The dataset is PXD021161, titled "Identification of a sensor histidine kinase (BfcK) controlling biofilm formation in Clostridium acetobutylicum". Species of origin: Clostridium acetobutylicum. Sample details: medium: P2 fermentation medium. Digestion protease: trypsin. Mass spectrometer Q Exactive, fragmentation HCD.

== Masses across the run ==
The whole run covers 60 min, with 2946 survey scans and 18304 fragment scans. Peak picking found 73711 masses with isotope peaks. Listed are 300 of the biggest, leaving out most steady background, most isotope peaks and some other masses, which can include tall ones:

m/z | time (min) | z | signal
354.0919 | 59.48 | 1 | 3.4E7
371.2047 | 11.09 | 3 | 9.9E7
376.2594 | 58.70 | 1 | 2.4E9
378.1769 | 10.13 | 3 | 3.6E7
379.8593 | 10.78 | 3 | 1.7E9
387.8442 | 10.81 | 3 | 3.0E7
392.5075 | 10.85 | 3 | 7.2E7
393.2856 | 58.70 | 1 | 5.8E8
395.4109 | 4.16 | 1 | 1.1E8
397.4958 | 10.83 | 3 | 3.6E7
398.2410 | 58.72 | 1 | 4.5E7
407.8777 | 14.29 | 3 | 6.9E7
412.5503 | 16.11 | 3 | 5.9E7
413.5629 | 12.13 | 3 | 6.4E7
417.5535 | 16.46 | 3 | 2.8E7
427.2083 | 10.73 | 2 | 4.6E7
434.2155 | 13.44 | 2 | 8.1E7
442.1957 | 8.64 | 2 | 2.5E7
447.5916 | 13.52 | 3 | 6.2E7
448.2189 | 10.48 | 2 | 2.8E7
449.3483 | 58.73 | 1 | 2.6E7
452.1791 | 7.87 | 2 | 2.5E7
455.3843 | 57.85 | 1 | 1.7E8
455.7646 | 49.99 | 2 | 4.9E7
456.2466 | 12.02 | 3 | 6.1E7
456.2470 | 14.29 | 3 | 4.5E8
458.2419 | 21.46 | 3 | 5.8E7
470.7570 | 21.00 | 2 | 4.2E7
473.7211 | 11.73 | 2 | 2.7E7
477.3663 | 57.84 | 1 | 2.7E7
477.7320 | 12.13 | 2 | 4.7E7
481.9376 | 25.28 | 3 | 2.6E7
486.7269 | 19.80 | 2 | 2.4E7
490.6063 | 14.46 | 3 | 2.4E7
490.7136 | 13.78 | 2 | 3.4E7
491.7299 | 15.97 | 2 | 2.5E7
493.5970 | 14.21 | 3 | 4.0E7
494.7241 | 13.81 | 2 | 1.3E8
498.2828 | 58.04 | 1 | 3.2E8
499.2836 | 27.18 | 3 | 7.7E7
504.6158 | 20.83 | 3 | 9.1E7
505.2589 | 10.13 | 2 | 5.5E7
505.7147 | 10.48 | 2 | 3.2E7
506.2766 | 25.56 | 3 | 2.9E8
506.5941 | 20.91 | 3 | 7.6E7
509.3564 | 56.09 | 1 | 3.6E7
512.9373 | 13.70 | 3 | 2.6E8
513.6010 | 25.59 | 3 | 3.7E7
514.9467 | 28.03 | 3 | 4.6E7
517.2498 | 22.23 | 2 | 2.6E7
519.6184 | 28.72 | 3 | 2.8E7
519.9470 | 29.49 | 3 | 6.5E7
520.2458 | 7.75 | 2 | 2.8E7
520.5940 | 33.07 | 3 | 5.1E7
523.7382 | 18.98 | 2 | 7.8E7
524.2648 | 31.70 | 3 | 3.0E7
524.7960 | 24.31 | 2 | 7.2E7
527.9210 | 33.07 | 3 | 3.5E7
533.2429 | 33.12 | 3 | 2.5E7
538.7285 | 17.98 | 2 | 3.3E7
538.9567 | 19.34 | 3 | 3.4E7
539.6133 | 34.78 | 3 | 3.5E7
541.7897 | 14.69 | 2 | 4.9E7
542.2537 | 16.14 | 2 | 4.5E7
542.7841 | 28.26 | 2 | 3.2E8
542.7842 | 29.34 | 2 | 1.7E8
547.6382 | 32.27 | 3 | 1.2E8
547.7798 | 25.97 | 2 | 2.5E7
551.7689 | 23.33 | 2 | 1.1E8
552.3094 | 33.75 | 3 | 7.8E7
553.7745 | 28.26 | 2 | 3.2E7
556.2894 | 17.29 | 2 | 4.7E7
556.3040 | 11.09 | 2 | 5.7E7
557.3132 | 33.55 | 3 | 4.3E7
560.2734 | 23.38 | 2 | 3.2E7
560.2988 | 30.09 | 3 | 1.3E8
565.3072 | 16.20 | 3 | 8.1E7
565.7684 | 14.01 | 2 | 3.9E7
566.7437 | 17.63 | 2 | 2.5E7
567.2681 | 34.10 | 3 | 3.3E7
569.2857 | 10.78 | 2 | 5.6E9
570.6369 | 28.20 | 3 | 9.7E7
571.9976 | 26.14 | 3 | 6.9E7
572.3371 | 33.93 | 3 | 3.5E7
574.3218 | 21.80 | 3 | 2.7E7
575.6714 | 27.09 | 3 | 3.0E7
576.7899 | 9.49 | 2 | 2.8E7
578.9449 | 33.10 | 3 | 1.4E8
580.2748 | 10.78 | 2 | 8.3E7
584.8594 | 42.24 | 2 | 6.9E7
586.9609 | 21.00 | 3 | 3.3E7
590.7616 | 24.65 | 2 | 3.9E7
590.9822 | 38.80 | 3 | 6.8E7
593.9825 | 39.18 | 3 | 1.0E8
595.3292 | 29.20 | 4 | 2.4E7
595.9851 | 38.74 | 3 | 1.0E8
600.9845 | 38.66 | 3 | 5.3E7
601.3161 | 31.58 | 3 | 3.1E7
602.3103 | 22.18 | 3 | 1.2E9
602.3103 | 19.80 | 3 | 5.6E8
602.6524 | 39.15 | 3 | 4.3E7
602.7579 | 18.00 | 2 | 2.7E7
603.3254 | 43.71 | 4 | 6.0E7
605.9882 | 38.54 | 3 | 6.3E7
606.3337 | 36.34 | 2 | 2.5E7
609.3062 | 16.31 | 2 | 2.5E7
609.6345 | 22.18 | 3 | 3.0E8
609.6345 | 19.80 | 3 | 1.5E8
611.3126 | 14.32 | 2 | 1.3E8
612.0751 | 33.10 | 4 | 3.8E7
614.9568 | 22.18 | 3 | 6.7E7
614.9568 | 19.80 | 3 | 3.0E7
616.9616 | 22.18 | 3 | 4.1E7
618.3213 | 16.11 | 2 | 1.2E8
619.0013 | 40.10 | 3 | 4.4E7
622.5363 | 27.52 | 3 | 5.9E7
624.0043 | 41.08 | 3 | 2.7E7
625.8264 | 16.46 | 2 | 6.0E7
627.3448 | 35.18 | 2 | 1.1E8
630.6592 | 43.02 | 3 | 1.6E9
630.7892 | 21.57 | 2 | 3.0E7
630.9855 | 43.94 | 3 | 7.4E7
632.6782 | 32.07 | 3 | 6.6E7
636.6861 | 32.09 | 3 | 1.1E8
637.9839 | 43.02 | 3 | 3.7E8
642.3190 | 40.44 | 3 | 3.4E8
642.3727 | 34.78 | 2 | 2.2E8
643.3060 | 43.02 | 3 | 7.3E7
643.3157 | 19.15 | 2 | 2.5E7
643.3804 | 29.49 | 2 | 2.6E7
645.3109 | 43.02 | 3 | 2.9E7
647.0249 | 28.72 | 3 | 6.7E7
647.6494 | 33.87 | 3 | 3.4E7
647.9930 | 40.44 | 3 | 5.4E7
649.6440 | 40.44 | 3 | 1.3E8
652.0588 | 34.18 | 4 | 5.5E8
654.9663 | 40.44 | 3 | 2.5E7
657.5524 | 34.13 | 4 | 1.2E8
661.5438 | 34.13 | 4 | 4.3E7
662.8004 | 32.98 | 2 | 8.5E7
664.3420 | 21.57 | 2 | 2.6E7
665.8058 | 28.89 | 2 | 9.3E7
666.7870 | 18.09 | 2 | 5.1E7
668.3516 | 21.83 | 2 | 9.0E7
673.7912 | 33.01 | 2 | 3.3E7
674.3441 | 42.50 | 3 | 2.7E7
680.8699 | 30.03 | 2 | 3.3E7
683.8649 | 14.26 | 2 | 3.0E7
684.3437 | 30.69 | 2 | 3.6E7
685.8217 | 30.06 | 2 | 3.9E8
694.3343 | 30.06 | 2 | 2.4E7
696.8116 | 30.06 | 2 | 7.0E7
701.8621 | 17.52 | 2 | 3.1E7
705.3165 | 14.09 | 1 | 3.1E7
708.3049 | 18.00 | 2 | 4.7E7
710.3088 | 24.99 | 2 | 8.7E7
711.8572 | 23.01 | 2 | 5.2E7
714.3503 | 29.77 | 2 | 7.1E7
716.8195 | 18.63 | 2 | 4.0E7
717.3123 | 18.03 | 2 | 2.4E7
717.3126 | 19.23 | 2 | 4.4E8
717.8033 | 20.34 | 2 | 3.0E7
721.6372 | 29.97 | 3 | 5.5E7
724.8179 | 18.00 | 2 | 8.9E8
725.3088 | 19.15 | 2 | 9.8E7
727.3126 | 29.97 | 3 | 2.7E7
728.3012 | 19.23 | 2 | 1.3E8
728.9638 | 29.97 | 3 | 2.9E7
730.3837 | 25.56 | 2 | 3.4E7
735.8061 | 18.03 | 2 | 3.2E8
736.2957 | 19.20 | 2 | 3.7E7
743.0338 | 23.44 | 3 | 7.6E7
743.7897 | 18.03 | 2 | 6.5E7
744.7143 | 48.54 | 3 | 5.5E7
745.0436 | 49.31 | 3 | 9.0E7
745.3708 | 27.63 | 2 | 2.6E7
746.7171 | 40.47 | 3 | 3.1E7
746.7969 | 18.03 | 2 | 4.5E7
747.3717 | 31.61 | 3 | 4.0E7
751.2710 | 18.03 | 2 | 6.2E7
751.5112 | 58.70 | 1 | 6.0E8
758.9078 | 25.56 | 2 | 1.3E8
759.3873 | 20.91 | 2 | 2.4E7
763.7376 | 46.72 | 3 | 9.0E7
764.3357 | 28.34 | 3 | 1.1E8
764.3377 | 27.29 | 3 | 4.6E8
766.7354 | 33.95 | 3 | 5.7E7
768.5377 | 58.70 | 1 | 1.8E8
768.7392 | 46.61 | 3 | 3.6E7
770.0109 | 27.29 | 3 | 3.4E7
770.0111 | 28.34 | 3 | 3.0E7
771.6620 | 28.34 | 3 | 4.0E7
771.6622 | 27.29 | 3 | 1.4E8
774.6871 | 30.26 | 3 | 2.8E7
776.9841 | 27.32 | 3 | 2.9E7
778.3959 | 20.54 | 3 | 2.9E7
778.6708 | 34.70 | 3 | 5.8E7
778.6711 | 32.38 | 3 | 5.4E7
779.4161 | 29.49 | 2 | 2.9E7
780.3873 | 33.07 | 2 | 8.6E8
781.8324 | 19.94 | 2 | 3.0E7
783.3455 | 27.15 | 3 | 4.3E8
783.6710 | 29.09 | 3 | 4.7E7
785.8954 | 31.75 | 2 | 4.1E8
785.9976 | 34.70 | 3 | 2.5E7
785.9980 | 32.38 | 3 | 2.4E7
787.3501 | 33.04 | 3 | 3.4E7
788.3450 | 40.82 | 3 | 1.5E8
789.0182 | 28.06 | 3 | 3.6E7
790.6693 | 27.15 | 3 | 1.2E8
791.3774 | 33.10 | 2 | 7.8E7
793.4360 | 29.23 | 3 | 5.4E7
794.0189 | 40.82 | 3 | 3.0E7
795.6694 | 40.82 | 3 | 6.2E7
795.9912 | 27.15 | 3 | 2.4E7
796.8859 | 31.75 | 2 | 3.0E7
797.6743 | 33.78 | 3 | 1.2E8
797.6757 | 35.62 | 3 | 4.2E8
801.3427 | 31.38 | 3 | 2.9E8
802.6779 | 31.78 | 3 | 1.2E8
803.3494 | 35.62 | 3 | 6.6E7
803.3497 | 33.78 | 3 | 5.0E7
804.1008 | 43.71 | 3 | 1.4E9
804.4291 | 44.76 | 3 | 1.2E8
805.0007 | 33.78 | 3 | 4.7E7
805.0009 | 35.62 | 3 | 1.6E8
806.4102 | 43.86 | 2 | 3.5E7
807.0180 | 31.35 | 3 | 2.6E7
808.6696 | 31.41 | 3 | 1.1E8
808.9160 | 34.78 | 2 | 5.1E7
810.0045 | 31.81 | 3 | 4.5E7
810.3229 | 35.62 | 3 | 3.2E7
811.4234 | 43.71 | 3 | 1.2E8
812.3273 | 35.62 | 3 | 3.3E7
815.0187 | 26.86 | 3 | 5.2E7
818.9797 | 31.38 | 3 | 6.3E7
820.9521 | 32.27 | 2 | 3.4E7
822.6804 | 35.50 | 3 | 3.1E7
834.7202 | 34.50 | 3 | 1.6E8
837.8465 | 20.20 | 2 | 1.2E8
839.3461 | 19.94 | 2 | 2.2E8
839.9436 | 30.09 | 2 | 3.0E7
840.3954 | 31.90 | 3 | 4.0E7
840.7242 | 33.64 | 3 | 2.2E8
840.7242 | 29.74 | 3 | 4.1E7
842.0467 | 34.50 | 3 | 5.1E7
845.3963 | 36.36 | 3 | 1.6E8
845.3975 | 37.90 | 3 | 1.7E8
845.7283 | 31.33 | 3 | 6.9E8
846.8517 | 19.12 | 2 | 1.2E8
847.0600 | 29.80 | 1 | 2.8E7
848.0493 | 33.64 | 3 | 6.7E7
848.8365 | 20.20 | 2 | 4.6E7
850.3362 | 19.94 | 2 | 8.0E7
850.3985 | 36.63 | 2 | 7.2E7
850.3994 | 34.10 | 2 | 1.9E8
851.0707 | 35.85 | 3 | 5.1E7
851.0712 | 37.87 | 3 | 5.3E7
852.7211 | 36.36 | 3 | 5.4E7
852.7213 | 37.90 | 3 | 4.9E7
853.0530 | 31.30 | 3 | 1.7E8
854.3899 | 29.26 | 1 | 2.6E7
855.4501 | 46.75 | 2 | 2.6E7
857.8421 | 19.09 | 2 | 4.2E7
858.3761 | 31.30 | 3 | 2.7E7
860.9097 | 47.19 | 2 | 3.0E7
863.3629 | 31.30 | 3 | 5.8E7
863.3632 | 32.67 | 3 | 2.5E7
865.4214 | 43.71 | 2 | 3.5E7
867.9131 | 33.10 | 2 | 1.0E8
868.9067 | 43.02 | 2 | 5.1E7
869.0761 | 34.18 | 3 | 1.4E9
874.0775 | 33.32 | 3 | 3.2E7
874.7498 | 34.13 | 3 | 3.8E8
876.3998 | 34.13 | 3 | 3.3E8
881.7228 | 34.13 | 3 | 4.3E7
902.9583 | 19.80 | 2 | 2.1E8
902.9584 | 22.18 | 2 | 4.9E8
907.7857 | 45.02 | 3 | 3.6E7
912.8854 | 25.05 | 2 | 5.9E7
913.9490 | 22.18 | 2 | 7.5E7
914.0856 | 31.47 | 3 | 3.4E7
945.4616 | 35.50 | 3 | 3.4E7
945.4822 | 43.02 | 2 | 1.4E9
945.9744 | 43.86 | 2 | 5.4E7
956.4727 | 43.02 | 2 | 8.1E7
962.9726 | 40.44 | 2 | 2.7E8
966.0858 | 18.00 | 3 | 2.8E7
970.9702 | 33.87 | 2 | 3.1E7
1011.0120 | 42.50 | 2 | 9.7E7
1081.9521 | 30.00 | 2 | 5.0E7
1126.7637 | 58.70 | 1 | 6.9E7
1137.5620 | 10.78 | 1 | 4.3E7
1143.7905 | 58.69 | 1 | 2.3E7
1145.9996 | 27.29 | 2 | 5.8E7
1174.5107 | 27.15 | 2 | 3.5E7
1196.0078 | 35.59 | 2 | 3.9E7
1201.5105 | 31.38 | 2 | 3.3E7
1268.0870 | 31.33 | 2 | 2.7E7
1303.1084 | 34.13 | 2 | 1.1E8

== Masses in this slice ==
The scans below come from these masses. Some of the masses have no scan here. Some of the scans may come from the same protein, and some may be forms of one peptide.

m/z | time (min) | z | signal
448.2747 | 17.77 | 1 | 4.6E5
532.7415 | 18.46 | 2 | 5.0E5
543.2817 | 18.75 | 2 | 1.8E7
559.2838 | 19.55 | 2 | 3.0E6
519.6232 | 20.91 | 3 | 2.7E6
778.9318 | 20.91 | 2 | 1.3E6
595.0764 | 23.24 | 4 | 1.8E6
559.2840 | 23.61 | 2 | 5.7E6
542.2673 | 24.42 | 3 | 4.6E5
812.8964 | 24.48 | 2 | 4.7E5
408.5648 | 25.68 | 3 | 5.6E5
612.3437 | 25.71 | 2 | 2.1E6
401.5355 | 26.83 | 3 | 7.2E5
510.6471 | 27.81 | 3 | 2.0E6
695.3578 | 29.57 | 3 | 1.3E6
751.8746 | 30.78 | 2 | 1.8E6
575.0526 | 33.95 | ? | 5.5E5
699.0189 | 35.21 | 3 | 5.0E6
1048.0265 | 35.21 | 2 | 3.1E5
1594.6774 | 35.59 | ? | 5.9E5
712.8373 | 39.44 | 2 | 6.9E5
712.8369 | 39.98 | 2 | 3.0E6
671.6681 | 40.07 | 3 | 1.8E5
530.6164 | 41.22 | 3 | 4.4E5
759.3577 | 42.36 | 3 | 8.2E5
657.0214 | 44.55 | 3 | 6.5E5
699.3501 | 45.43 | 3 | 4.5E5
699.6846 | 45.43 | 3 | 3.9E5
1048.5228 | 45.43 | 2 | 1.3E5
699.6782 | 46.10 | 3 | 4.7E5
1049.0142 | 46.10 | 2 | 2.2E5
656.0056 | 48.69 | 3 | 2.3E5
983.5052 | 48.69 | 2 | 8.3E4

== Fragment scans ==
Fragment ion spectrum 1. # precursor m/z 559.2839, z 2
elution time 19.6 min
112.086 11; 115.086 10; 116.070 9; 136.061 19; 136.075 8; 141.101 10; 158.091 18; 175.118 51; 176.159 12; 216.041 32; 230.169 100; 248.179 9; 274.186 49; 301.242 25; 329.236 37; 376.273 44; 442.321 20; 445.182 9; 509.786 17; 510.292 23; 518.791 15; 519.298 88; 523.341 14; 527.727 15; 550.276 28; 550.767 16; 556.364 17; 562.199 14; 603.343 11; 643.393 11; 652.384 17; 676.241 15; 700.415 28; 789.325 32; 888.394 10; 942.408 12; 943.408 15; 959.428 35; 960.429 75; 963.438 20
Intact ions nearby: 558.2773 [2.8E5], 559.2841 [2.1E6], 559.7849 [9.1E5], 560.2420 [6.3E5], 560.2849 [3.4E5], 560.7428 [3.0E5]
Matched peaks: 230.169 = cleaved tag, 175.118 = y1, 329.236 = b1, 216.041 = immonium Y(ph), 789.325 = y6, 550.276 = p-18^2, 700.415 = b5, 301.242 = a1, 510.292 = p-98^2, 442.321 = b2, 158.091 = y1-17, 556.364 = b3, 550.767 = p-17^2, 676.241 = y5, 562.199 = y4, 112.086 = immonium R-17, 643.393 = b4, 136.075 = immonium Y
Peptide call: [+229.1629]-VLNSGY[+79.9663]R (very strong, 99%)
Protein: 3-isopropylmalate dehydrogenase (leuB, Q97EE2)

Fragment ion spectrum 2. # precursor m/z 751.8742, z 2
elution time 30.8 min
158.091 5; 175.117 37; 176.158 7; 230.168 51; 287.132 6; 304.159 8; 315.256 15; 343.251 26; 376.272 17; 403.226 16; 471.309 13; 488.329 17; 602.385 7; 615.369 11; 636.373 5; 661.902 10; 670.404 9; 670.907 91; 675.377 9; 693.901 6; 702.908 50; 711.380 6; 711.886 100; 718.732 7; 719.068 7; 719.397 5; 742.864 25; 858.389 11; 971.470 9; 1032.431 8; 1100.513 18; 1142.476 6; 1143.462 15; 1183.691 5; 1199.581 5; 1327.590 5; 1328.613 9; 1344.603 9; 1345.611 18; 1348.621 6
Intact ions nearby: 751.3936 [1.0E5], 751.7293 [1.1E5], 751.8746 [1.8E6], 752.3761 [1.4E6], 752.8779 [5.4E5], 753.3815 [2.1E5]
Matched peaks: 230.168 = cleaved tag, 175.117 = y1, 343.251 = b1, 742.864 = p-18^2, 1100.513 = b7, 403.226 = y3, 315.256 = a1, 1143.462 = y9-17, 471.309 = b2, 858.389 = b5, 1328.613 = b9, 971.470 = b6, 1032.431 = y8, 304.159 = y2, 287.132 = y2-17, 1142.476 = y9-18, 158.091 = y1-17, 1199.581 = b8
Peptide call: [+229.1629]-IQSY[+79.9663]GIEVER (very strong, 99%)
Protein: Uncharacterized protein (CA_C0488, Q97LR6)

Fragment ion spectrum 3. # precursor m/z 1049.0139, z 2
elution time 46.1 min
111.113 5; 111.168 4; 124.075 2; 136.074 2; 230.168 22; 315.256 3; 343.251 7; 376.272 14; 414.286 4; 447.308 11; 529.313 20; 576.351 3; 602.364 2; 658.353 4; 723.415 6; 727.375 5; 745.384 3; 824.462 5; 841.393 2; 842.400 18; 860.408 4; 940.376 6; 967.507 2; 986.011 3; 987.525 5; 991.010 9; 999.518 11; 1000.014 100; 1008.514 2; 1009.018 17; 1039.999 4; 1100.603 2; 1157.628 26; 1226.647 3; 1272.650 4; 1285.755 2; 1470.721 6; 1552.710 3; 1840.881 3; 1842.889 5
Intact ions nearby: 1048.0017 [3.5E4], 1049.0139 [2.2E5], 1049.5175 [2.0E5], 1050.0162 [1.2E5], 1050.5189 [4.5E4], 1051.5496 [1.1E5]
Matched peaks: 1000.014 = p-98^2, 1157.628 = y8, 230.168 = cleaved tag, 529.313 = b3, 842.400 = b6-98, 376.272 = y1, 447.308 = y2, 343.251 = b1, 723.415 = y4, 940.376 = b6, 1470.721 = y11-98, 987.525 = y6, 824.462 = y5, 727.375 = b5-98, 1039.999 = p-18^2, 658.353 = b4, 414.286 = b2, 1272.650 = y9, 1552.710 = b12-98, 315.256 = a1, 576.351 = y3, 1100.603 = y7, 136.074 = immonium Y
Peptide call: [+229.1629]-LADES[+79.9663]N[+0.9840]GIYTFEAK[+229.1629] (strong, 90%)
Protein: ABC transporter, ATP-binding protein (CA_C0147, Q97MP5)

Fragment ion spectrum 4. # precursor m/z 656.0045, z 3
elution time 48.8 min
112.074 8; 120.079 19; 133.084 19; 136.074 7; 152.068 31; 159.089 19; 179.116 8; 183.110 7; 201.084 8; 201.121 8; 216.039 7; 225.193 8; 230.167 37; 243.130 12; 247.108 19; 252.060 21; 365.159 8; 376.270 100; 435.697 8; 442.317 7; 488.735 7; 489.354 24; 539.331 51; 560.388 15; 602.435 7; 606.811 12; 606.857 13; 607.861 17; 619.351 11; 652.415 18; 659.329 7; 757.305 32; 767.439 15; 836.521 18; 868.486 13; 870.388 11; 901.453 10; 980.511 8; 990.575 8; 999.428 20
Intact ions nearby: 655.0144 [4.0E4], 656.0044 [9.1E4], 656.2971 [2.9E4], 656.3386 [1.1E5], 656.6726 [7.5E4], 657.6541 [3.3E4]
Matched peaks: 376.270 = y1, 539.331 = y2, 230.167 = cleaved tag, 757.305 = b4, 999.428 = b6, 652.415 = y3, 767.439 = y4, 868.486 = y5, 243.130 = internal LE, 870.388 = b5, 901.453 = b6-98, 201.121 = internal VT, 183.110 = internal VT-18, 659.329 = b4-98, 136.074 = immonium Y
Peptide call: [+229.1629]-M[+15.9949]S[+79.9663]NVLEVTDLYK[+229.1629] (very strong, 99%)
Protein: ABC transporter, ATP-binding protein (CA_C0147, Q97MP5)

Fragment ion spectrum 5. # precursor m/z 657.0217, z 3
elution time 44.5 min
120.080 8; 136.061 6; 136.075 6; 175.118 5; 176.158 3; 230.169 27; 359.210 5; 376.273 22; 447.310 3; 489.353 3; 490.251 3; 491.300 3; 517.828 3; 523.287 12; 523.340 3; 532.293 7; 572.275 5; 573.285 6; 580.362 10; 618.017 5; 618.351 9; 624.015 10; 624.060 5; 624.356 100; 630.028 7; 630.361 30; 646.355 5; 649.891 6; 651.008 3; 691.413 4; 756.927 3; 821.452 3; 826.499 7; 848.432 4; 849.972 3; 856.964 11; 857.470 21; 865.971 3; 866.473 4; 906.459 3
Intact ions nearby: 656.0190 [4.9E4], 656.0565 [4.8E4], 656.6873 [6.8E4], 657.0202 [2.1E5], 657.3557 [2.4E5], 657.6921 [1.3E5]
Matched peaks: 624.356 = p-98^3, 230.169 = cleaved tag, 376.273 = y1, 523.287 = b5-98^2, 580.362 = y3, 120.080 = immonium F, 826.499 = y5, 573.285 = b3-98, 649.891 = y7^2, 359.210 = b1, 646.355 = b7-98^2, 572.275 = b5^2, 691.413 = y8-98^2, 490.251 = b2, 756.927 = y9-98^2, 523.340 = y2, 651.008 = p-18^3
Peptide call: [+229.1629]-EMT[+79.9663]K[+229.1629]DFVGFK[+229.1629] (very strong, 99%)
Protein: Membrane associated methyl-accepting chemotaxis protein (CA_C3243, Q97E73)

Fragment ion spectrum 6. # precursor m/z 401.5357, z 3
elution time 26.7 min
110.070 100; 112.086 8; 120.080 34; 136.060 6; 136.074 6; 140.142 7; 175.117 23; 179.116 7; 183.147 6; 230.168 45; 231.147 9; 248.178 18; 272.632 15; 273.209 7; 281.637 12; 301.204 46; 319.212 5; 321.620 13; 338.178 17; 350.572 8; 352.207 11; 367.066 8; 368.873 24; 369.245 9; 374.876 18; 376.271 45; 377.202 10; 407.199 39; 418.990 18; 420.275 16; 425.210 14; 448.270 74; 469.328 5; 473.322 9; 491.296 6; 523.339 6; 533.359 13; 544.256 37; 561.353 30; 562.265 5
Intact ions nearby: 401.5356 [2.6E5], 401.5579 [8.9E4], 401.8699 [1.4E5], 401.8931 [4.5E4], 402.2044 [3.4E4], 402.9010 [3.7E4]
Matched peaks: 110.070 = immonium H, 448.270 = b2, 301.204 = b1, 230.168 = cleaved tag, 407.199 = y3-98, 544.256 = y4-98, 120.080 = immonium F, 561.353 = b3, 368.873 = p-98^3, 175.117 = y1, 338.178 = y2, 420.275 = a2, 272.632 = y4-98^2, 321.620 = y4^2, 533.359 = a3, 112.086 = immonium R-17, 273.209 = a1, 136.074 = immonium Y
Peptide call: [+229.1629]-AFIHS[+79.9663]YR (very strong, 99%)
Protein: Serine protein kinase (PrkA protein), P-loop containing (prkA, Q97LI2)

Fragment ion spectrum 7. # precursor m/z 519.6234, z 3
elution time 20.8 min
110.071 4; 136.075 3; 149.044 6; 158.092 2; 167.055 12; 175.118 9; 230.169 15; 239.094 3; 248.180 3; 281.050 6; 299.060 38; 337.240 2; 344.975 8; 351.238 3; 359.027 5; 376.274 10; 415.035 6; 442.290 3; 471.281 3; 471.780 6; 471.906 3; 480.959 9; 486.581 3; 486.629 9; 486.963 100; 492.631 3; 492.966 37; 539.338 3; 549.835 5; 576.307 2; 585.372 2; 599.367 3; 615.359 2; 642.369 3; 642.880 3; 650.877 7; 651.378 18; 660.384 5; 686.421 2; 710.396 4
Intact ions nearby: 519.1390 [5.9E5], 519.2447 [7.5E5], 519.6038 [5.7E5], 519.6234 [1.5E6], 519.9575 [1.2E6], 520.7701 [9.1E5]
Matched peaks: 486.963 = p-98^3, 230.169 = cleaved tag, 175.118 = y1, 549.835 = b7-98^2, 442.290 = b4-98^2, 599.367 = b8-98^2, 351.238 = b2^2, 642.880 = b9-98^2, 158.092 = y1-17, 576.307 = y6
Peptide call: [+229.1629]-NK[+229.1629]LS[+79.9663]SAGVSR (strong, 90%)
Protein: Small ribosomal subunit protein uS3 (rpsC, Q97EI4)

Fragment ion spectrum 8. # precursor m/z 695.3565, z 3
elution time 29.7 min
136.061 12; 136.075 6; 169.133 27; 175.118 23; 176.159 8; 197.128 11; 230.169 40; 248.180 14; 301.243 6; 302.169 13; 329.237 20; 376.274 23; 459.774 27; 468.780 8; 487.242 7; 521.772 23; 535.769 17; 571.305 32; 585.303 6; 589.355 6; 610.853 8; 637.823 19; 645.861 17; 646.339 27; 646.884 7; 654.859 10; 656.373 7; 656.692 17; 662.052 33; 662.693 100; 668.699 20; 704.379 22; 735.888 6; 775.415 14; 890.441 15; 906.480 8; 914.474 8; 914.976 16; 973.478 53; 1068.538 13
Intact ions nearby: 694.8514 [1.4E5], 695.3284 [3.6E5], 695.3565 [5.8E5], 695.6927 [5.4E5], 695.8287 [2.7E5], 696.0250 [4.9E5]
Matched peaks: 662.693 = p-98^3, 230.169 = cleaved tag, 459.774 = b4-98^2, 175.118 = y1, 1068.538 = y9, 906.480 = b12-98^2, 914.474 = y8-17, 735.888 = b9-98^2
Peptide call: [+229.1629]-FK[+229.1629]S[+79.9663]DHTNEAILDR (weak, 55%); or [+229.1629]-FK[+229.1629]SDHT[+79.9663]NEAILDR (very weak, 10%)
Protein: Serine protein kinase (PrkA protein), P-loop containing (prkA, Q97LI2), if the peptide is right

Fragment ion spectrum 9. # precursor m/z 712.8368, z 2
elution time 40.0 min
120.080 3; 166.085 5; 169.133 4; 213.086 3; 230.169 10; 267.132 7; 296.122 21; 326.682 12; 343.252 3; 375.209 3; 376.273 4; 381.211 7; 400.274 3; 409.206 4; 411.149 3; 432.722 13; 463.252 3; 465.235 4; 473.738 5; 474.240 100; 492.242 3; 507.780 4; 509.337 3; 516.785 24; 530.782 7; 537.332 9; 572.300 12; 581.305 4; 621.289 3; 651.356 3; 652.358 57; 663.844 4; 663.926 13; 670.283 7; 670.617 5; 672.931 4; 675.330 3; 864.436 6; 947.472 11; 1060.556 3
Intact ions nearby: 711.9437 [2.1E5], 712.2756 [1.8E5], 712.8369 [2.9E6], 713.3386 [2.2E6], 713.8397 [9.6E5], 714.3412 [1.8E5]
Matched peaks: 474.240 = b7-98^2, 652.358 = b4, 432.722 = b6^2, 947.472 = b7-98, 230.169 = cleaved tag, 537.332 = b3, 530.782 = b8-98^2, 267.132 = y2, 864.436 = b6, 166.085 = y1, 663.844 = p-98^2, 581.305 = b9-98^2, 343.252 = b1, 675.330 = y6-98, 400.274 = b2, 509.337 = a3, 375.209 = b5^2, 1060.556 = b8-98, 120.080 = immonium F, 621.289 = b9-18^2, 463.252 = y4-98, 213.086 = internal DP
Peptide call: [+229.1629]-IGHDPDT[+79.9663]ITF (very strong, 99%)
Protein: Predicted aldo/keto reductase, YTBE/YVGN B.subtilis ortholog (CA_C1958, Q97HQ1)

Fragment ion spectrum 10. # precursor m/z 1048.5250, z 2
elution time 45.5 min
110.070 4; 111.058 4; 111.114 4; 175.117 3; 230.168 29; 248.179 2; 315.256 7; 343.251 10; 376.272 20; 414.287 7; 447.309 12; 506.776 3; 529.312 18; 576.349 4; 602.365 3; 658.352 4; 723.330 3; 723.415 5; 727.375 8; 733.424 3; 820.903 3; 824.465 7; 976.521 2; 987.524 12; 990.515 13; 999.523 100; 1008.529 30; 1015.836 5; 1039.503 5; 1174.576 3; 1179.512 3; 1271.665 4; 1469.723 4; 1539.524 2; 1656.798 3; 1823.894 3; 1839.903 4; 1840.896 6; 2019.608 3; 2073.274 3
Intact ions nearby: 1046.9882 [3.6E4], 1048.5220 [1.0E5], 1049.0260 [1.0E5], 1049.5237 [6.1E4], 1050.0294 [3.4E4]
Relative to scan 3, the neutral mass is about 0.98 Da lighter. The peaks in common include that scan's b3, b4, y1, y2, y3, y4, y5 and y6. Moved by the same mass: scan 3's y9 to 1271.665.
Matched peaks: 999.523 = p-98^2, 230.168 = cleaved tag, 376.272 = y1, 529.312 = b3, 987.524 = y6, 447.309 = y2, 343.251 = b1, 727.375 = b5-98, 414.287 = b2, 824.465 = y5, 315.256 = a1, 723.415 = y4, 1039.503 = p-18^2, 576.349 = y3, 658.352 = b4, 1469.723 = y11-98, 1271.665 = y9, 1174.576 = b9-98
Peptide call: [+229.1629]-LADES[+79.9663]NGIYTFEAK[+229.1629] (very strong, 99%)
Protein: ABC transporter, ATP-binding protein (CA_C0147, Q97MP5)

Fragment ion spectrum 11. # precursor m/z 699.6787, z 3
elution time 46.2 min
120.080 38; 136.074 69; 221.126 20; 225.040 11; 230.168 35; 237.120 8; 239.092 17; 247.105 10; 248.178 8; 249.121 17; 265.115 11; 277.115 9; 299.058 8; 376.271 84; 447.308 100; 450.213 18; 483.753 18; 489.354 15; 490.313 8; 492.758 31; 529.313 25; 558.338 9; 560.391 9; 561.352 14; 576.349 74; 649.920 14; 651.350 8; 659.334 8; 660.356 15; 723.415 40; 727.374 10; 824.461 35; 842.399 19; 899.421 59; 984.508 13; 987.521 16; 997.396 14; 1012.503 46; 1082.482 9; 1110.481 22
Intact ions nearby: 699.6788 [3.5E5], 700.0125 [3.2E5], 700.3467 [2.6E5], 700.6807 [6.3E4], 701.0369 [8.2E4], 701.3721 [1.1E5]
Same neutral mass as scan 3, at another charge and at about the same time. Shared peaks include scan 3's b3, y1, y2, y3, y4, y5 and y6.
Matched peaks: 447.308 = y2, 376.271 = y1, 576.349 = y3, 136.074 = immonium Y, 899.421 = b7-98, 1012.503 = b8-98, 723.415 = y4, 120.080 = immonium F, 824.461 = y5, 230.168 = cleaved tag, 529.313 = b3, 1110.481 = b8, 221.126 = internal TF-28, 842.399 = b6-98, 249.121 = internal TF, 987.521 = y6, 997.396 = b7, 265.115 = internal YT, 727.374 = b5-98, 247.105 = internal YT-18, 558.338 = y3-18, 277.115 = internal FE, 1082.482 = a8, 237.120 = internal YT-28
Peptide call: [+229.1629]-LADES[+79.9663]N[+0.9840]GIYTFEAK[+229.1629] (strong, 90%)
Protein: ABC transporter, ATP-binding protein (CA_C0147, Q97MP5)

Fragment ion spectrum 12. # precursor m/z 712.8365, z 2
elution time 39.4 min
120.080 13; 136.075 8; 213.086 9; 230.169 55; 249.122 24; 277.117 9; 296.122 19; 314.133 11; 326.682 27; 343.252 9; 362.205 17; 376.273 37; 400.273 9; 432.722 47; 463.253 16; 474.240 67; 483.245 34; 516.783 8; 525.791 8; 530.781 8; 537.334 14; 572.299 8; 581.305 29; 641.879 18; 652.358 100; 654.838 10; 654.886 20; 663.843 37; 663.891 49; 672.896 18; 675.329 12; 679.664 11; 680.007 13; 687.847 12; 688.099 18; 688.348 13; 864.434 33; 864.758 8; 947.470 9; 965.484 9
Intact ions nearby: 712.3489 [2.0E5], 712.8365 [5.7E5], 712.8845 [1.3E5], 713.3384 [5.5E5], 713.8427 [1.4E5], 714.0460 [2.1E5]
The same precursor as scan 9. A modification may sit on another residue here, which would move the fragments between the two sites. Recurring here: that scan's b1, b2, b3, b4, b6 and b6^2.
Matched peaks: 652.358 = b4, 474.240 = b7-18^2, 230.169 = cleaved tag, 432.722 = b6^2, 663.843 = p-98^2, 483.245 = b7^2, 864.434 = b6, 581.305 = b9-98^2, 249.122 = y2-98, 296.122 = internal PDT-18, 362.205 = y3-98, 463.253 = y4-98, 537.334 = b3, 120.080 = immonium F, 675.329 = y6-98, 314.133 = internal PDT, 343.252 = b1, 400.273 = b2, 965.484 = b7, 947.470 = b7-18, 213.086 = internal DP, 530.781 = b8-18^2
Peptide call: [+229.1629]-IGHDPDTIT[+79.9663]F (very strong, 98%)
Protein: Predicted aldo/keto reductase, YTBE/YVGN B.subtilis ortholog (CA_C1958, Q97HQ1)

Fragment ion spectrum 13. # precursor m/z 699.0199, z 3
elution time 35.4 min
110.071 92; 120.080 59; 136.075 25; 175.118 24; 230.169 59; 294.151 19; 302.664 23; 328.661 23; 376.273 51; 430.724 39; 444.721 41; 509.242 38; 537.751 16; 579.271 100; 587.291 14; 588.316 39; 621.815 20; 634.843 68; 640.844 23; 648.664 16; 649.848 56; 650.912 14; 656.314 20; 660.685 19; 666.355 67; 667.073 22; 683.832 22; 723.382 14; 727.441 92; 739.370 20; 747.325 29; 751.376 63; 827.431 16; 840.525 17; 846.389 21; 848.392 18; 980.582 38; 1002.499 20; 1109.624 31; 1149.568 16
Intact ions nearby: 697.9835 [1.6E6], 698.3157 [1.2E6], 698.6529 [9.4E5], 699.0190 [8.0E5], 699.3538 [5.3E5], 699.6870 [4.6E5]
Matched peaks: 579.271 = b8-98^2, 110.071 = immonium H, 727.441 = y6, 666.355 = p-98^3, 751.376 = b4, 230.169 = cleaved tag, 444.721 = b5^2, 588.316 = b3, 509.242 = b6^2, 980.582 = y9-98, 1109.624 = y10-98, 136.075 = immonium Y, 175.118 = y1, 840.525 = y7, 537.751 = b7^2, 723.382 = a4
Peptide call: [+229.1629]-TEQYHEGT[+79.9663]IPLQTLR (very strong, 99%)
Protein: Small ribosomal subunit protein uS3 (rpsC, Q97EI4)

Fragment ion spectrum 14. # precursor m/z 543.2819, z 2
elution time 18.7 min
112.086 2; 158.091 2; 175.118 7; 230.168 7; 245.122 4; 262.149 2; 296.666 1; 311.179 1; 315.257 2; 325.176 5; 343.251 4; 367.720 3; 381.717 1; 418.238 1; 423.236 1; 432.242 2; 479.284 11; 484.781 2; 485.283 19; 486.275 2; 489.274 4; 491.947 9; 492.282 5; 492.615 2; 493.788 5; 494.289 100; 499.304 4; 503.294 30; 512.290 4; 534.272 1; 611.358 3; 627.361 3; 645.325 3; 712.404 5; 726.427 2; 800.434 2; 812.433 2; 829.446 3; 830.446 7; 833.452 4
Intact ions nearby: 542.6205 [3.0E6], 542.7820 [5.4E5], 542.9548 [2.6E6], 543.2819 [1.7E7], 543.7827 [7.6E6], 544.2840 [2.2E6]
Matched peaks: 494.289 = p-98^2, 175.118 = y1, 230.168 = cleaved tag, 489.274 = y5, 245.122 = y2-17, 499.304 = b3-98, 343.251 = b1, 645.325 = y7-98, 627.361 = b5-98, 315.257 = a1, 158.091 = y1-17, 262.149 = y2, 726.427 = b6-98, 112.086 = immonium R-17, 534.272 = p-18^2, 418.238 = y4
Peptide call: [+229.1629]-LSS[+79.9663]AGVSR (weak, 50%); or [+229.1629]-LS[+79.9663]SAGVSR (weak, 50%)
Protein: Small ribosomal subunit protein uS3 (rpsC, Q97EI4)

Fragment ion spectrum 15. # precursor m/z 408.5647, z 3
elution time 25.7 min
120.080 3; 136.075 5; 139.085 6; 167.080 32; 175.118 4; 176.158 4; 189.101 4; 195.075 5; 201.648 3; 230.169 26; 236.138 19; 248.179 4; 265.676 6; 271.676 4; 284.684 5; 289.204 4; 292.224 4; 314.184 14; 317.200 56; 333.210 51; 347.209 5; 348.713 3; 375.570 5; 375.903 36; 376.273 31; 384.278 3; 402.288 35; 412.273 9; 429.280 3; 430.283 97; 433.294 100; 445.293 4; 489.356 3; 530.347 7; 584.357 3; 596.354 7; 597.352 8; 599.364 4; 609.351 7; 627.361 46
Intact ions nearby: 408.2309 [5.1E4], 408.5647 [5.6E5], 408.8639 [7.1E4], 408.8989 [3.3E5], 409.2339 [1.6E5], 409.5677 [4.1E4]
Matched peaks: 433.294 = y2, 430.283 = b2, 317.200 = b1, 375.903 = p-98^3, 402.288 = a2, 376.273 = y1, 230.169 = cleaved tag, 412.273 = b2-18, 596.354 = b4-98, 530.347 = y3, 265.676 = y3^2, 289.204 = a1, 599.364 = y4-98, 348.713 = y5-98^2
Peptide call: [+229.1629]-SIPS[+79.9663]PGK[+229.1629] (very strong, 99%)
Protein: Serine protein kinase (PrkA protein), P-loop containing (prkA, Q97LI2)

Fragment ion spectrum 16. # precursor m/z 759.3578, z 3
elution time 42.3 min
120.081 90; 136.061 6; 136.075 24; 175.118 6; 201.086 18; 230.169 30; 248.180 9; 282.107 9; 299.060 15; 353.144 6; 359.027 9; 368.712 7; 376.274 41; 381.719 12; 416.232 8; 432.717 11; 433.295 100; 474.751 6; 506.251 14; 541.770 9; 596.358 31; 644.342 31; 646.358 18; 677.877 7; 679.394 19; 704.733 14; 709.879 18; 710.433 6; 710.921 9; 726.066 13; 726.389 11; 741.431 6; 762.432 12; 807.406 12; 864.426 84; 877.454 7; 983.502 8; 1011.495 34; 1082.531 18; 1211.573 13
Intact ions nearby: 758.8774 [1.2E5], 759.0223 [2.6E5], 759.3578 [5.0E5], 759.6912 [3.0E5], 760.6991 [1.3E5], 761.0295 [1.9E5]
Matched peaks: 433.295 = y2, 120.081 = immonium F, 864.426 = b6, 376.274 = y1, 1011.495 = b7, 596.358 = y3, 644.342 = b4, 230.169 = cleaved tag, 136.075 = immonium Y, 679.394 = y4-98, 1082.531 = b8, 201.086 = internal AE, 1211.573 = b9, 807.406 = b5, 983.502 = a7, 416.232 = b2
Peptide call: [+229.1629]-ADIDYGFAEADTT[+79.9663]YGK[+229.1629] with an M+1 precursor (strong, 85%); or [+229.1629]-ADIDYGFAEADT[+79.9663]TYGK[+229.1629] with an M+1 precursor (very weak, 10%)
Protein: Small ribosomal subunit protein uS3 (rpsC, Q97EI4)

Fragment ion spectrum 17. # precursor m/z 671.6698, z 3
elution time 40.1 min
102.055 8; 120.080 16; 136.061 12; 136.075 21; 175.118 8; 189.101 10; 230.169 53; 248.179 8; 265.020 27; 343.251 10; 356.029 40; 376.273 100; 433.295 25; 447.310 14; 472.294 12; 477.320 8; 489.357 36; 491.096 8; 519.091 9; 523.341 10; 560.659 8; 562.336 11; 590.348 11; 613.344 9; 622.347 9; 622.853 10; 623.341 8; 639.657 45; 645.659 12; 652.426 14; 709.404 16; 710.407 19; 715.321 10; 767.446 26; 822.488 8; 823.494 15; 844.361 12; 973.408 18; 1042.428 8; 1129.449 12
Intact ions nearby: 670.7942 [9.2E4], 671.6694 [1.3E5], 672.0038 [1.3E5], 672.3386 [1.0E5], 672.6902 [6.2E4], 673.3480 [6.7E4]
Matched peaks: 376.273 = y1, 230.169 = cleaved tag, 489.357 = y2, 767.446 = y4, 136.075 = immonium Y, 973.408 = b5, 652.426 = y3, 844.361 = b4, 472.294 = b2, 1129.449 = b7-18, 343.251 = b1, 715.321 = b3, 102.055 = immonium E, 1042.428 = b6-18
Peptide call: [+229.1629]-IEY[+79.9663]EESSVDYIK[+229.1629] (very strong, 99%)
Protein: Predicted aldo/keto reductase, YTBE/YVGN B.subtilis ortholog (CA_C1958, Q97HQ1)

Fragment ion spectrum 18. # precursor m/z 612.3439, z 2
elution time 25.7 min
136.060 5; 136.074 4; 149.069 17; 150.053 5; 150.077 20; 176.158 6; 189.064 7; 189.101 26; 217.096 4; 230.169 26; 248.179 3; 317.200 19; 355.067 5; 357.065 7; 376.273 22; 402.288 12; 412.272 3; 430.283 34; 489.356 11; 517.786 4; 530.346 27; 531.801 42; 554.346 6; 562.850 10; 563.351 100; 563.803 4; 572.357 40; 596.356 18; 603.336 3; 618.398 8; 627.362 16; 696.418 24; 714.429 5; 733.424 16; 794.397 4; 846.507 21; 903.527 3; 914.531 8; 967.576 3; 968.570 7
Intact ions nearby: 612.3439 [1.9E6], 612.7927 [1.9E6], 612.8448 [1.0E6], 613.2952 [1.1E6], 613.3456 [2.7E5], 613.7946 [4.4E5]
The same neutral mass as scan 15, in a different charge state and at about the same time. Recurring here: scan 15's b1, b2, y1 and y3.
Matched peaks: 563.351 = p-98^2, 430.283 = b2, 530.346 = y3, 230.169 = cleaved tag, 696.418 = y5-98, 376.273 = y1, 317.200 = b1, 596.356 = b4-98, 402.288 = a2, 794.397 = y5, 412.272 = b2-18, 603.336 = p-18^2
Peptide call: [+229.1629]-SIPS[+79.9663]PGK[+229.1629] (strong, 95%)
Protein: Serine protein kinase (PrkA protein), P-loop containing (prkA, Q97LI2)

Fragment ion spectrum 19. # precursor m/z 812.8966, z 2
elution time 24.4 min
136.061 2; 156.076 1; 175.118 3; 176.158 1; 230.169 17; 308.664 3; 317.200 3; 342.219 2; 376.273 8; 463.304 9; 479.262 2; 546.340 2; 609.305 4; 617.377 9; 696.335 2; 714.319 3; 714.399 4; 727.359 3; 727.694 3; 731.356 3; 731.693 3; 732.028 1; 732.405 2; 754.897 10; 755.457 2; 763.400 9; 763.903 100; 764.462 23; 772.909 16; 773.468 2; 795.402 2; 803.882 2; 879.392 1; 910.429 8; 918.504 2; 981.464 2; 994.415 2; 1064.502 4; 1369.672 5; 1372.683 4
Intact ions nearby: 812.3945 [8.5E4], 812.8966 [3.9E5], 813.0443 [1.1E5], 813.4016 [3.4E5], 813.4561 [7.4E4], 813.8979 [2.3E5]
Matched peaks: 763.903 = p-98^2, 230.169 = cleaved tag, 463.304 = y2, 617.377 = y4-98, 910.429 = b6, 376.273 = y1, 1064.502 = b8-98, 609.305 = b3, 317.200 = b1, 546.340 = y3-98, 795.402 = b5, 918.504 = y7-98, 803.882 = p-18^2, 696.335 = b4, 732.405 = y5-98, 981.464 = b7
Peptide call: [+229.1629]-SYESVDAT[+79.9663]SK[+229.1629] (very strong, 99%)
Protein: Membrane associated methyl-accepting chemotaxis protein (CA_C3243, Q97E73)

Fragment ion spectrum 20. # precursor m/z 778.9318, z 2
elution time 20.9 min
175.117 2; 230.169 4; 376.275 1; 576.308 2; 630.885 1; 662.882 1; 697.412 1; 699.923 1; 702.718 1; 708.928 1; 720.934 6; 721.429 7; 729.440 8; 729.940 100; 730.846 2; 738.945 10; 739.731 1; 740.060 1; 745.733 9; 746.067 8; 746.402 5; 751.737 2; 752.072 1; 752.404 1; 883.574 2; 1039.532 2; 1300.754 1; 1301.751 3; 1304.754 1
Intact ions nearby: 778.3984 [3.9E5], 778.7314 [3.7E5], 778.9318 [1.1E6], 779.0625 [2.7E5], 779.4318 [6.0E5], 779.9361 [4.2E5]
Matched peaks: 729.940 = p-98^2, 230.169 = cleaved tag, 175.117 = y1, 576.308 = y6, 883.574 = b4-98
Peptide call: [+229.1629]-NK[+229.1629]LS[+79.9663]SAGVSR (weak, 60%)
Protein: Small ribosomal subunit protein uS3 (rpsC, Q97EI4), if the peptide is right

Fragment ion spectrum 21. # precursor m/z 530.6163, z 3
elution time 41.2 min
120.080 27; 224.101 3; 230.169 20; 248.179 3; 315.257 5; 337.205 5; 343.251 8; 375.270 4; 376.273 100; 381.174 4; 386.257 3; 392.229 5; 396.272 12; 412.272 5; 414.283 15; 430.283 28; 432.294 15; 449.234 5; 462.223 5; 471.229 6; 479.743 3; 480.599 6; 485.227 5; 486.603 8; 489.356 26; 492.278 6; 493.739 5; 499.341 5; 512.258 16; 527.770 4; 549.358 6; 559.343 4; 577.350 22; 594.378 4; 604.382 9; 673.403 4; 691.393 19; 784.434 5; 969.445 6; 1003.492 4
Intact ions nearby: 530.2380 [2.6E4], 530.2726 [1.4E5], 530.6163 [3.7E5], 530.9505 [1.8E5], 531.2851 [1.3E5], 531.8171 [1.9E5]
Matched peaks: 376.273 = y1, 430.283 = b2, 120.080 = immonium F, 489.356 = y2, 577.350 = b3, 230.169 = cleaved tag, 691.393 = b4, 604.382 = y3, 343.251 = b1, 549.358 = a3, 337.205 = y4-98^2, 412.272 = b2-18, 315.257 = a1, 673.403 = y4-98, 1003.492 = b7-98, 559.343 = b3-18
Peptide call: [+229.1629]-LSFNQS[+79.9663]DIK[+229.1629] (very strong, 99%)
Protein: Biotin carboxylase (accC, Q97DB0)

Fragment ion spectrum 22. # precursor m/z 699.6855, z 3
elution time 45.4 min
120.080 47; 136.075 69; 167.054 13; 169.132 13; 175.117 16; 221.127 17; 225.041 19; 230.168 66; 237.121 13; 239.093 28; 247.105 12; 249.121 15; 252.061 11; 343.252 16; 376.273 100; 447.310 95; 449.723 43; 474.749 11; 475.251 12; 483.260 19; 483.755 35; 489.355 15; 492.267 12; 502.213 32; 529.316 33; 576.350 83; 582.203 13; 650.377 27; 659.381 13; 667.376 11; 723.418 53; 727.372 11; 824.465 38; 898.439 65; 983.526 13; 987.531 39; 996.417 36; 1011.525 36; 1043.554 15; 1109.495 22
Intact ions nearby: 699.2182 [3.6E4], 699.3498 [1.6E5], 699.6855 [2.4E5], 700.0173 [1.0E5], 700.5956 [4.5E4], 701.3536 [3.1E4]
Matched peaks: 376.273 = y1, 447.310 = y2, 576.350 = y3, 136.075 = immonium Y, 230.168 = cleaved tag, 898.439 = b7-98, 723.418 = y4, 120.080 = immonium F, 987.531 = y6, 824.465 = y5, 996.417 = b7, 1011.525 = b8-98, 529.316 = b3, 1109.495 = b8, 221.127 = internal TF-28, 343.252 = b1, 249.121 = internal TF, 727.372 = b5-98
Peptide call: [+229.1629]-LADES[+79.9663]NGIYTFEAK[+229.1629] with an M+1 precursor (very strong, 99%)
Protein: ABC transporter, ATP-binding protein (CA_C0147, Q97MP5)

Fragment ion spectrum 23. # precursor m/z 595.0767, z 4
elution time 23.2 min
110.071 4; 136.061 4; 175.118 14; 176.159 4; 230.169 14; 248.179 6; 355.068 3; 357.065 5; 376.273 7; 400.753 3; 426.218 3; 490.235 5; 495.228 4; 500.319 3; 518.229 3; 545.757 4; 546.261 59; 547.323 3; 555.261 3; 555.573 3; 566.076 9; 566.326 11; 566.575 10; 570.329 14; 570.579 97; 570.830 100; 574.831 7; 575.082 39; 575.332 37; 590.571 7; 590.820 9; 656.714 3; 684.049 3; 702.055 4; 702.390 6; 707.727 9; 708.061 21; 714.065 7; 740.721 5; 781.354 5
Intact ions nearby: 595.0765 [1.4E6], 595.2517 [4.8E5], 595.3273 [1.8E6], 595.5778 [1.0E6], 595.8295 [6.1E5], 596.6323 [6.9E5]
Matched peaks: 570.830 = p-98^4 M+1, 570.579 = p-98^4, 175.118 = y1, 230.169 = cleaved tag, 590.820 = p-17^4, 590.571 = p-18^4, 781.354 = y6, 110.071 = immonium H, 555.261 = y4, 400.753 = b4-98^2, 426.218 = y3
Peptide call: [+229.1629]-SK[+229.1629]GS[+79.9663]EVLK[+229.1629]PEENHR (weak, 50%); or [+229.1629]-S[+79.9663]K[+229.1629]GSEVLK[+229.1629]PEENHR (weak, 40%)
Protein: Serine protein kinase (PrkA protein), P-loop containing (prkA, Q97LI2)

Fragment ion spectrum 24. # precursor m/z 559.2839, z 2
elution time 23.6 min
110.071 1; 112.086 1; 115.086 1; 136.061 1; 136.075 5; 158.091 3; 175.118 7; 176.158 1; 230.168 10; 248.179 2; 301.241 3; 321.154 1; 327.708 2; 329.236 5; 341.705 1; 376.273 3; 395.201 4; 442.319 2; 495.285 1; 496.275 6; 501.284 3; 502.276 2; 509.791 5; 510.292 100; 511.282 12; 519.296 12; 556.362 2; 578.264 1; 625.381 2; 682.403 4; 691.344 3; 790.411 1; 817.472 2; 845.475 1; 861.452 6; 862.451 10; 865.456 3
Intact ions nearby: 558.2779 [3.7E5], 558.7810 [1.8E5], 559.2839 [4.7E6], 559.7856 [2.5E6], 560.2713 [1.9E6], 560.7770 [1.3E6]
Same precursor as scan 1, but 4 min later. A modification may sit on another residue here, which would move the fragments between the two sites. Shared peaks include scan 1's b1, b2, b3 and y1.
Matched peaks: 510.292 = p-98^2, 230.168 = cleaved tag, 175.118 = y1, 136.075 = immonium Y, 329.236 = b1, 395.201 = y3, 682.403 = b5-98, 691.344 = y6-98, 301.241 = a1, 158.091 = y1-17, 442.319 = b2, 556.362 = b3, 625.381 = b4-98, 112.086 = immonium R-17, 321.154 = y2-17, 578.264 = y5-98
Peptide call: [+229.1629]-VLNS[+79.9663]GYR (strong, 90%)
Protein: 3-isopropylmalate dehydrogenase (leuB, Q97EE2)

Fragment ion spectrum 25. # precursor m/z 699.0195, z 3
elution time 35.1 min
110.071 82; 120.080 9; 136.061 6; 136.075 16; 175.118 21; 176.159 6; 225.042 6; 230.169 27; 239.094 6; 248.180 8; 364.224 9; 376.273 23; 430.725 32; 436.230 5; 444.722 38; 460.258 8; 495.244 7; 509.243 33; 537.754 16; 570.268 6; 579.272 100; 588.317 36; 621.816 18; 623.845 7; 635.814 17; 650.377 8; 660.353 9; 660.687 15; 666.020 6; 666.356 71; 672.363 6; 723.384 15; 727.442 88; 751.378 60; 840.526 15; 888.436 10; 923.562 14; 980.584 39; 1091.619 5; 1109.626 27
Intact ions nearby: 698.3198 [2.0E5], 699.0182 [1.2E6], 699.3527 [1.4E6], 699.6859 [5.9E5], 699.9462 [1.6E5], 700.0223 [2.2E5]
Same precursor as scan 13 and at about the same time. Shared peaks include that scan's b3, b4, b5^2, b6^2, b7^2, y1, y6 and y7.
Matched peaks: 579.272 = b8-98^2, 727.442 = y6, 110.071 = immonium H, 666.356 = p-98^3, 751.378 = b4, 980.584 = y9-98, 444.722 = b5^2, 588.317 = b3, 509.243 = b6^2, 230.169 = cleaved tag, 1109.626 = y10-98, 175.118 = y1, 635.814 = b9-98^2, 136.075 = immonium Y, 537.754 = b7^2, 840.526 = y7, 723.384 = a4, 923.562 = y8-98, 888.436 = b5, 364.224 = y6^2, 460.258 = b2, 623.845 = y11-98^2
Peptide call: [+229.1629]-TEQYHEGT[+79.9663]IPLQTLR (very strong, 99%)
Protein: Small ribosomal subunit protein uS3 (rpsC, Q97EI4)

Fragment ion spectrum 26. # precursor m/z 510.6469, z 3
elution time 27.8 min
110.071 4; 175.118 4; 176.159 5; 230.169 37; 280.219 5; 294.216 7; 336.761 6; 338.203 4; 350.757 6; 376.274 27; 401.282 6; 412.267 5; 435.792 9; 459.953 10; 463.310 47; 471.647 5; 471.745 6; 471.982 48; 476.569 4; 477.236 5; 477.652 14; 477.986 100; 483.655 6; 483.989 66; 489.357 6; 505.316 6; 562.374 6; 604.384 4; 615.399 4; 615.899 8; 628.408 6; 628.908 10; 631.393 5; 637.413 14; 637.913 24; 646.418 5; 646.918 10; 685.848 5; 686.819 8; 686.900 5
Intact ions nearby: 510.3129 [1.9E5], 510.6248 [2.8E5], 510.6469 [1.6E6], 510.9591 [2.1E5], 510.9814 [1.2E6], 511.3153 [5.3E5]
Matched peaks: nothing assigned
Peptide call: no confident match

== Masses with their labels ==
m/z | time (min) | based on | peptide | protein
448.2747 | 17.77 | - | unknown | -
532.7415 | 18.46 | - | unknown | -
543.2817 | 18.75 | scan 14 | [+229.1629]-LSS[+79.9663]AGVSR (site uncertain) | rpsC
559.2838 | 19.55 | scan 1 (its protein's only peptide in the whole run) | [+229.1629]-VLNSGY[+79.9663]R | leuB (rests on one peptide)
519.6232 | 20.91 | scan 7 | [+229.1629]-NK[+229.1629]LS[+79.9663]SAGVSR | rpsC
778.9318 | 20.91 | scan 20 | [+229.1629]-NK[+229.1629]LS[+79.9663]SAGVSR (uncertain) | rpsC, if the peptide is right
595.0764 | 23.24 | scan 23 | [+229.1629]-SK[+229.1629]GS[+79.9663]EVLK[+229.1629]PEENHR (site uncertain) | prkA
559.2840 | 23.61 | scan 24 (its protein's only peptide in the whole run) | [+229.1629]-VLNS[+79.9663]GYR | leuB (rests on one peptide)
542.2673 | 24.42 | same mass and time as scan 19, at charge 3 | [+229.1629]-SYESVDAT[+79.9663]SK[+229.1629] | Membrane associated methyl-accepting chemotaxis protein (Q97E73)
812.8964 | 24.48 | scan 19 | [+229.1629]-SYESVDAT[+79.9663]SK[+229.1629] | Membrane associated methyl-accepting chemotaxis protein (Q97E73)
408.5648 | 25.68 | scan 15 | [+229.1629]-SIPS[+79.9663]PGK[+229.1629] | prkA
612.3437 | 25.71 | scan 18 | [+229.1629]-SIPS[+79.9663]PGK[+229.1629] | prkA
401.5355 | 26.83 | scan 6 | [+229.1629]-AFIHS[+79.9663]YR | prkA
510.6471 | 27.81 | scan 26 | unknown | -
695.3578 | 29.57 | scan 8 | [+229.1629]-FK[+229.1629]S[+79.9663]DHTNEAILDR (uncertain) | prkA, if the peptide is right
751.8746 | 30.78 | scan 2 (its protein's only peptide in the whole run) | [+229.1629]-IQSY[+79.9663]GIEVER | Uncharacterized protein (Q97LR6) (rests on one peptide)
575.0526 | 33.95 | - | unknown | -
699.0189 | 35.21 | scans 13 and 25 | [+229.1629]-TEQYHEGT[+79.9663]IPLQTLR | rpsC
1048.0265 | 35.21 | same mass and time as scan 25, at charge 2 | [+229.1629]-TEQYHEGT[+79.9663]IPLQTLR | rpsC
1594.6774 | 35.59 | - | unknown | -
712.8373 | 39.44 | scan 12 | [+229.1629]-IGHDPDTIT[+79.9663]F | Predicted aldo/keto reductase, YTBE/YVGN B.subtilis ortholog (Q97HQ1)
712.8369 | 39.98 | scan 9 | [+229.1629]-IGHDPDT[+79.9663]ITF | Predicted aldo/keto reductase, YTBE/YVGN B.subtilis ortholog (Q97HQ1)
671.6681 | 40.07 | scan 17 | [+229.1629]-IEY[+79.9663]EESSVDYIK[+229.1629] | Predicted aldo/keto reductase, YTBE/YVGN B.subtilis ortholog (Q97HQ1)
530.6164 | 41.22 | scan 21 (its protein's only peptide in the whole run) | [+229.1629]-LSFNQS[+79.9663]DIK[+229.1629] | accC (rests on one peptide)
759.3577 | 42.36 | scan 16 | [+229.1629]-ADIDYGFAEADTT[+79.9663]YGK[+229.1629] with an M+1 precursor (site uncertain) | rpsC
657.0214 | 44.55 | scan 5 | [+229.1629]-EMT[+79.9663]K[+229.1629]DFVGFK[+229.1629] | Membrane associated methyl-accepting chemotaxis protein (Q97E73)
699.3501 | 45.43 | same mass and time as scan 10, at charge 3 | [+229.1629]-LADES[+79.9663]NGIYTFEAK[+229.1629] | ABC transporter, ATP-binding protein (Q97MP5)
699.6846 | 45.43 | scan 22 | [+229.1629]-LADES[+79.9663]NGIYTFEAK[+229.1629] with an M+1 precursor | ABC transporter, ATP-binding protein (Q97MP5)
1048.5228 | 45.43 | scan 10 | [+229.1629]-LADES[+79.9663]NGIYTFEAK[+229.1629] | ABC transporter, ATP-binding protein (Q97MP5)
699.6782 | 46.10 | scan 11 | [+229.1629]-LADES[+79.9663]N[+0.9840]GIYTFEAK[+229.1629] | ABC transporter, ATP-binding protein (Q97MP5)
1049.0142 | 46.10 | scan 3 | [+229.1629]-LADES[+79.9663]N[+0.9840]GIYTFEAK[+229.1629] | ABC transporter, ATP-binding protein (Q97MP5)
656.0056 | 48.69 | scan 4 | [+229.1629]-M[+15.9949]S[+79.9663]NVLEVTDLYK[+229.1629] | ABC transporter, ATP-binding protein (Q97MP5)
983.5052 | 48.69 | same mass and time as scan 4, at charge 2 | [+229.1629]-M[+15.9949]S[+79.9663]NVLEVTDLYK[+229.1629] | ABC transporter, ATP-binding protein (Q97MP5)

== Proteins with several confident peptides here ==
- Scans 3, 4, 10, 11 and 22: 2 peptides of ABC transporter, ATP-binding protein (CA_C0147, Q97MP5). These scans cover residues 1-12 and 257-270 of its 318 residues.
- Scans 5 and 19: 2 peptides of Membrane associated methyl-accepting chemotaxis protein (CA_C3243, Q97E73). These scans cover residues 288-297 and 380-389 of its 599 residues.
- Scans 6, 15, 18 and 23: 3 peptides of Serine protein kinase (PrkA protein), P-loop containing (prkA, Q97LI2). These scans cover residues 56-69, 288-294 and 494-500 of its 646 residues. Scan 8 may belong here too.
- Scans 7, 13, 14, 16 and 25: 4 peptides of Small ribosomal subunit protein uS3 (rpsC, Q97EI4). These scans cover residues 45-54 and 166-196 of its 222 residues. Scan 20 may belong here too.
- Scans 9, 12 and 17: 2 peptides of Predicted aldo/keto reductase, YTBE/YVGN B.subtilis ortholog (CA_C1958, Q97HQ1). These scans cover residues 26-37 and 265-274 of its 274 residues.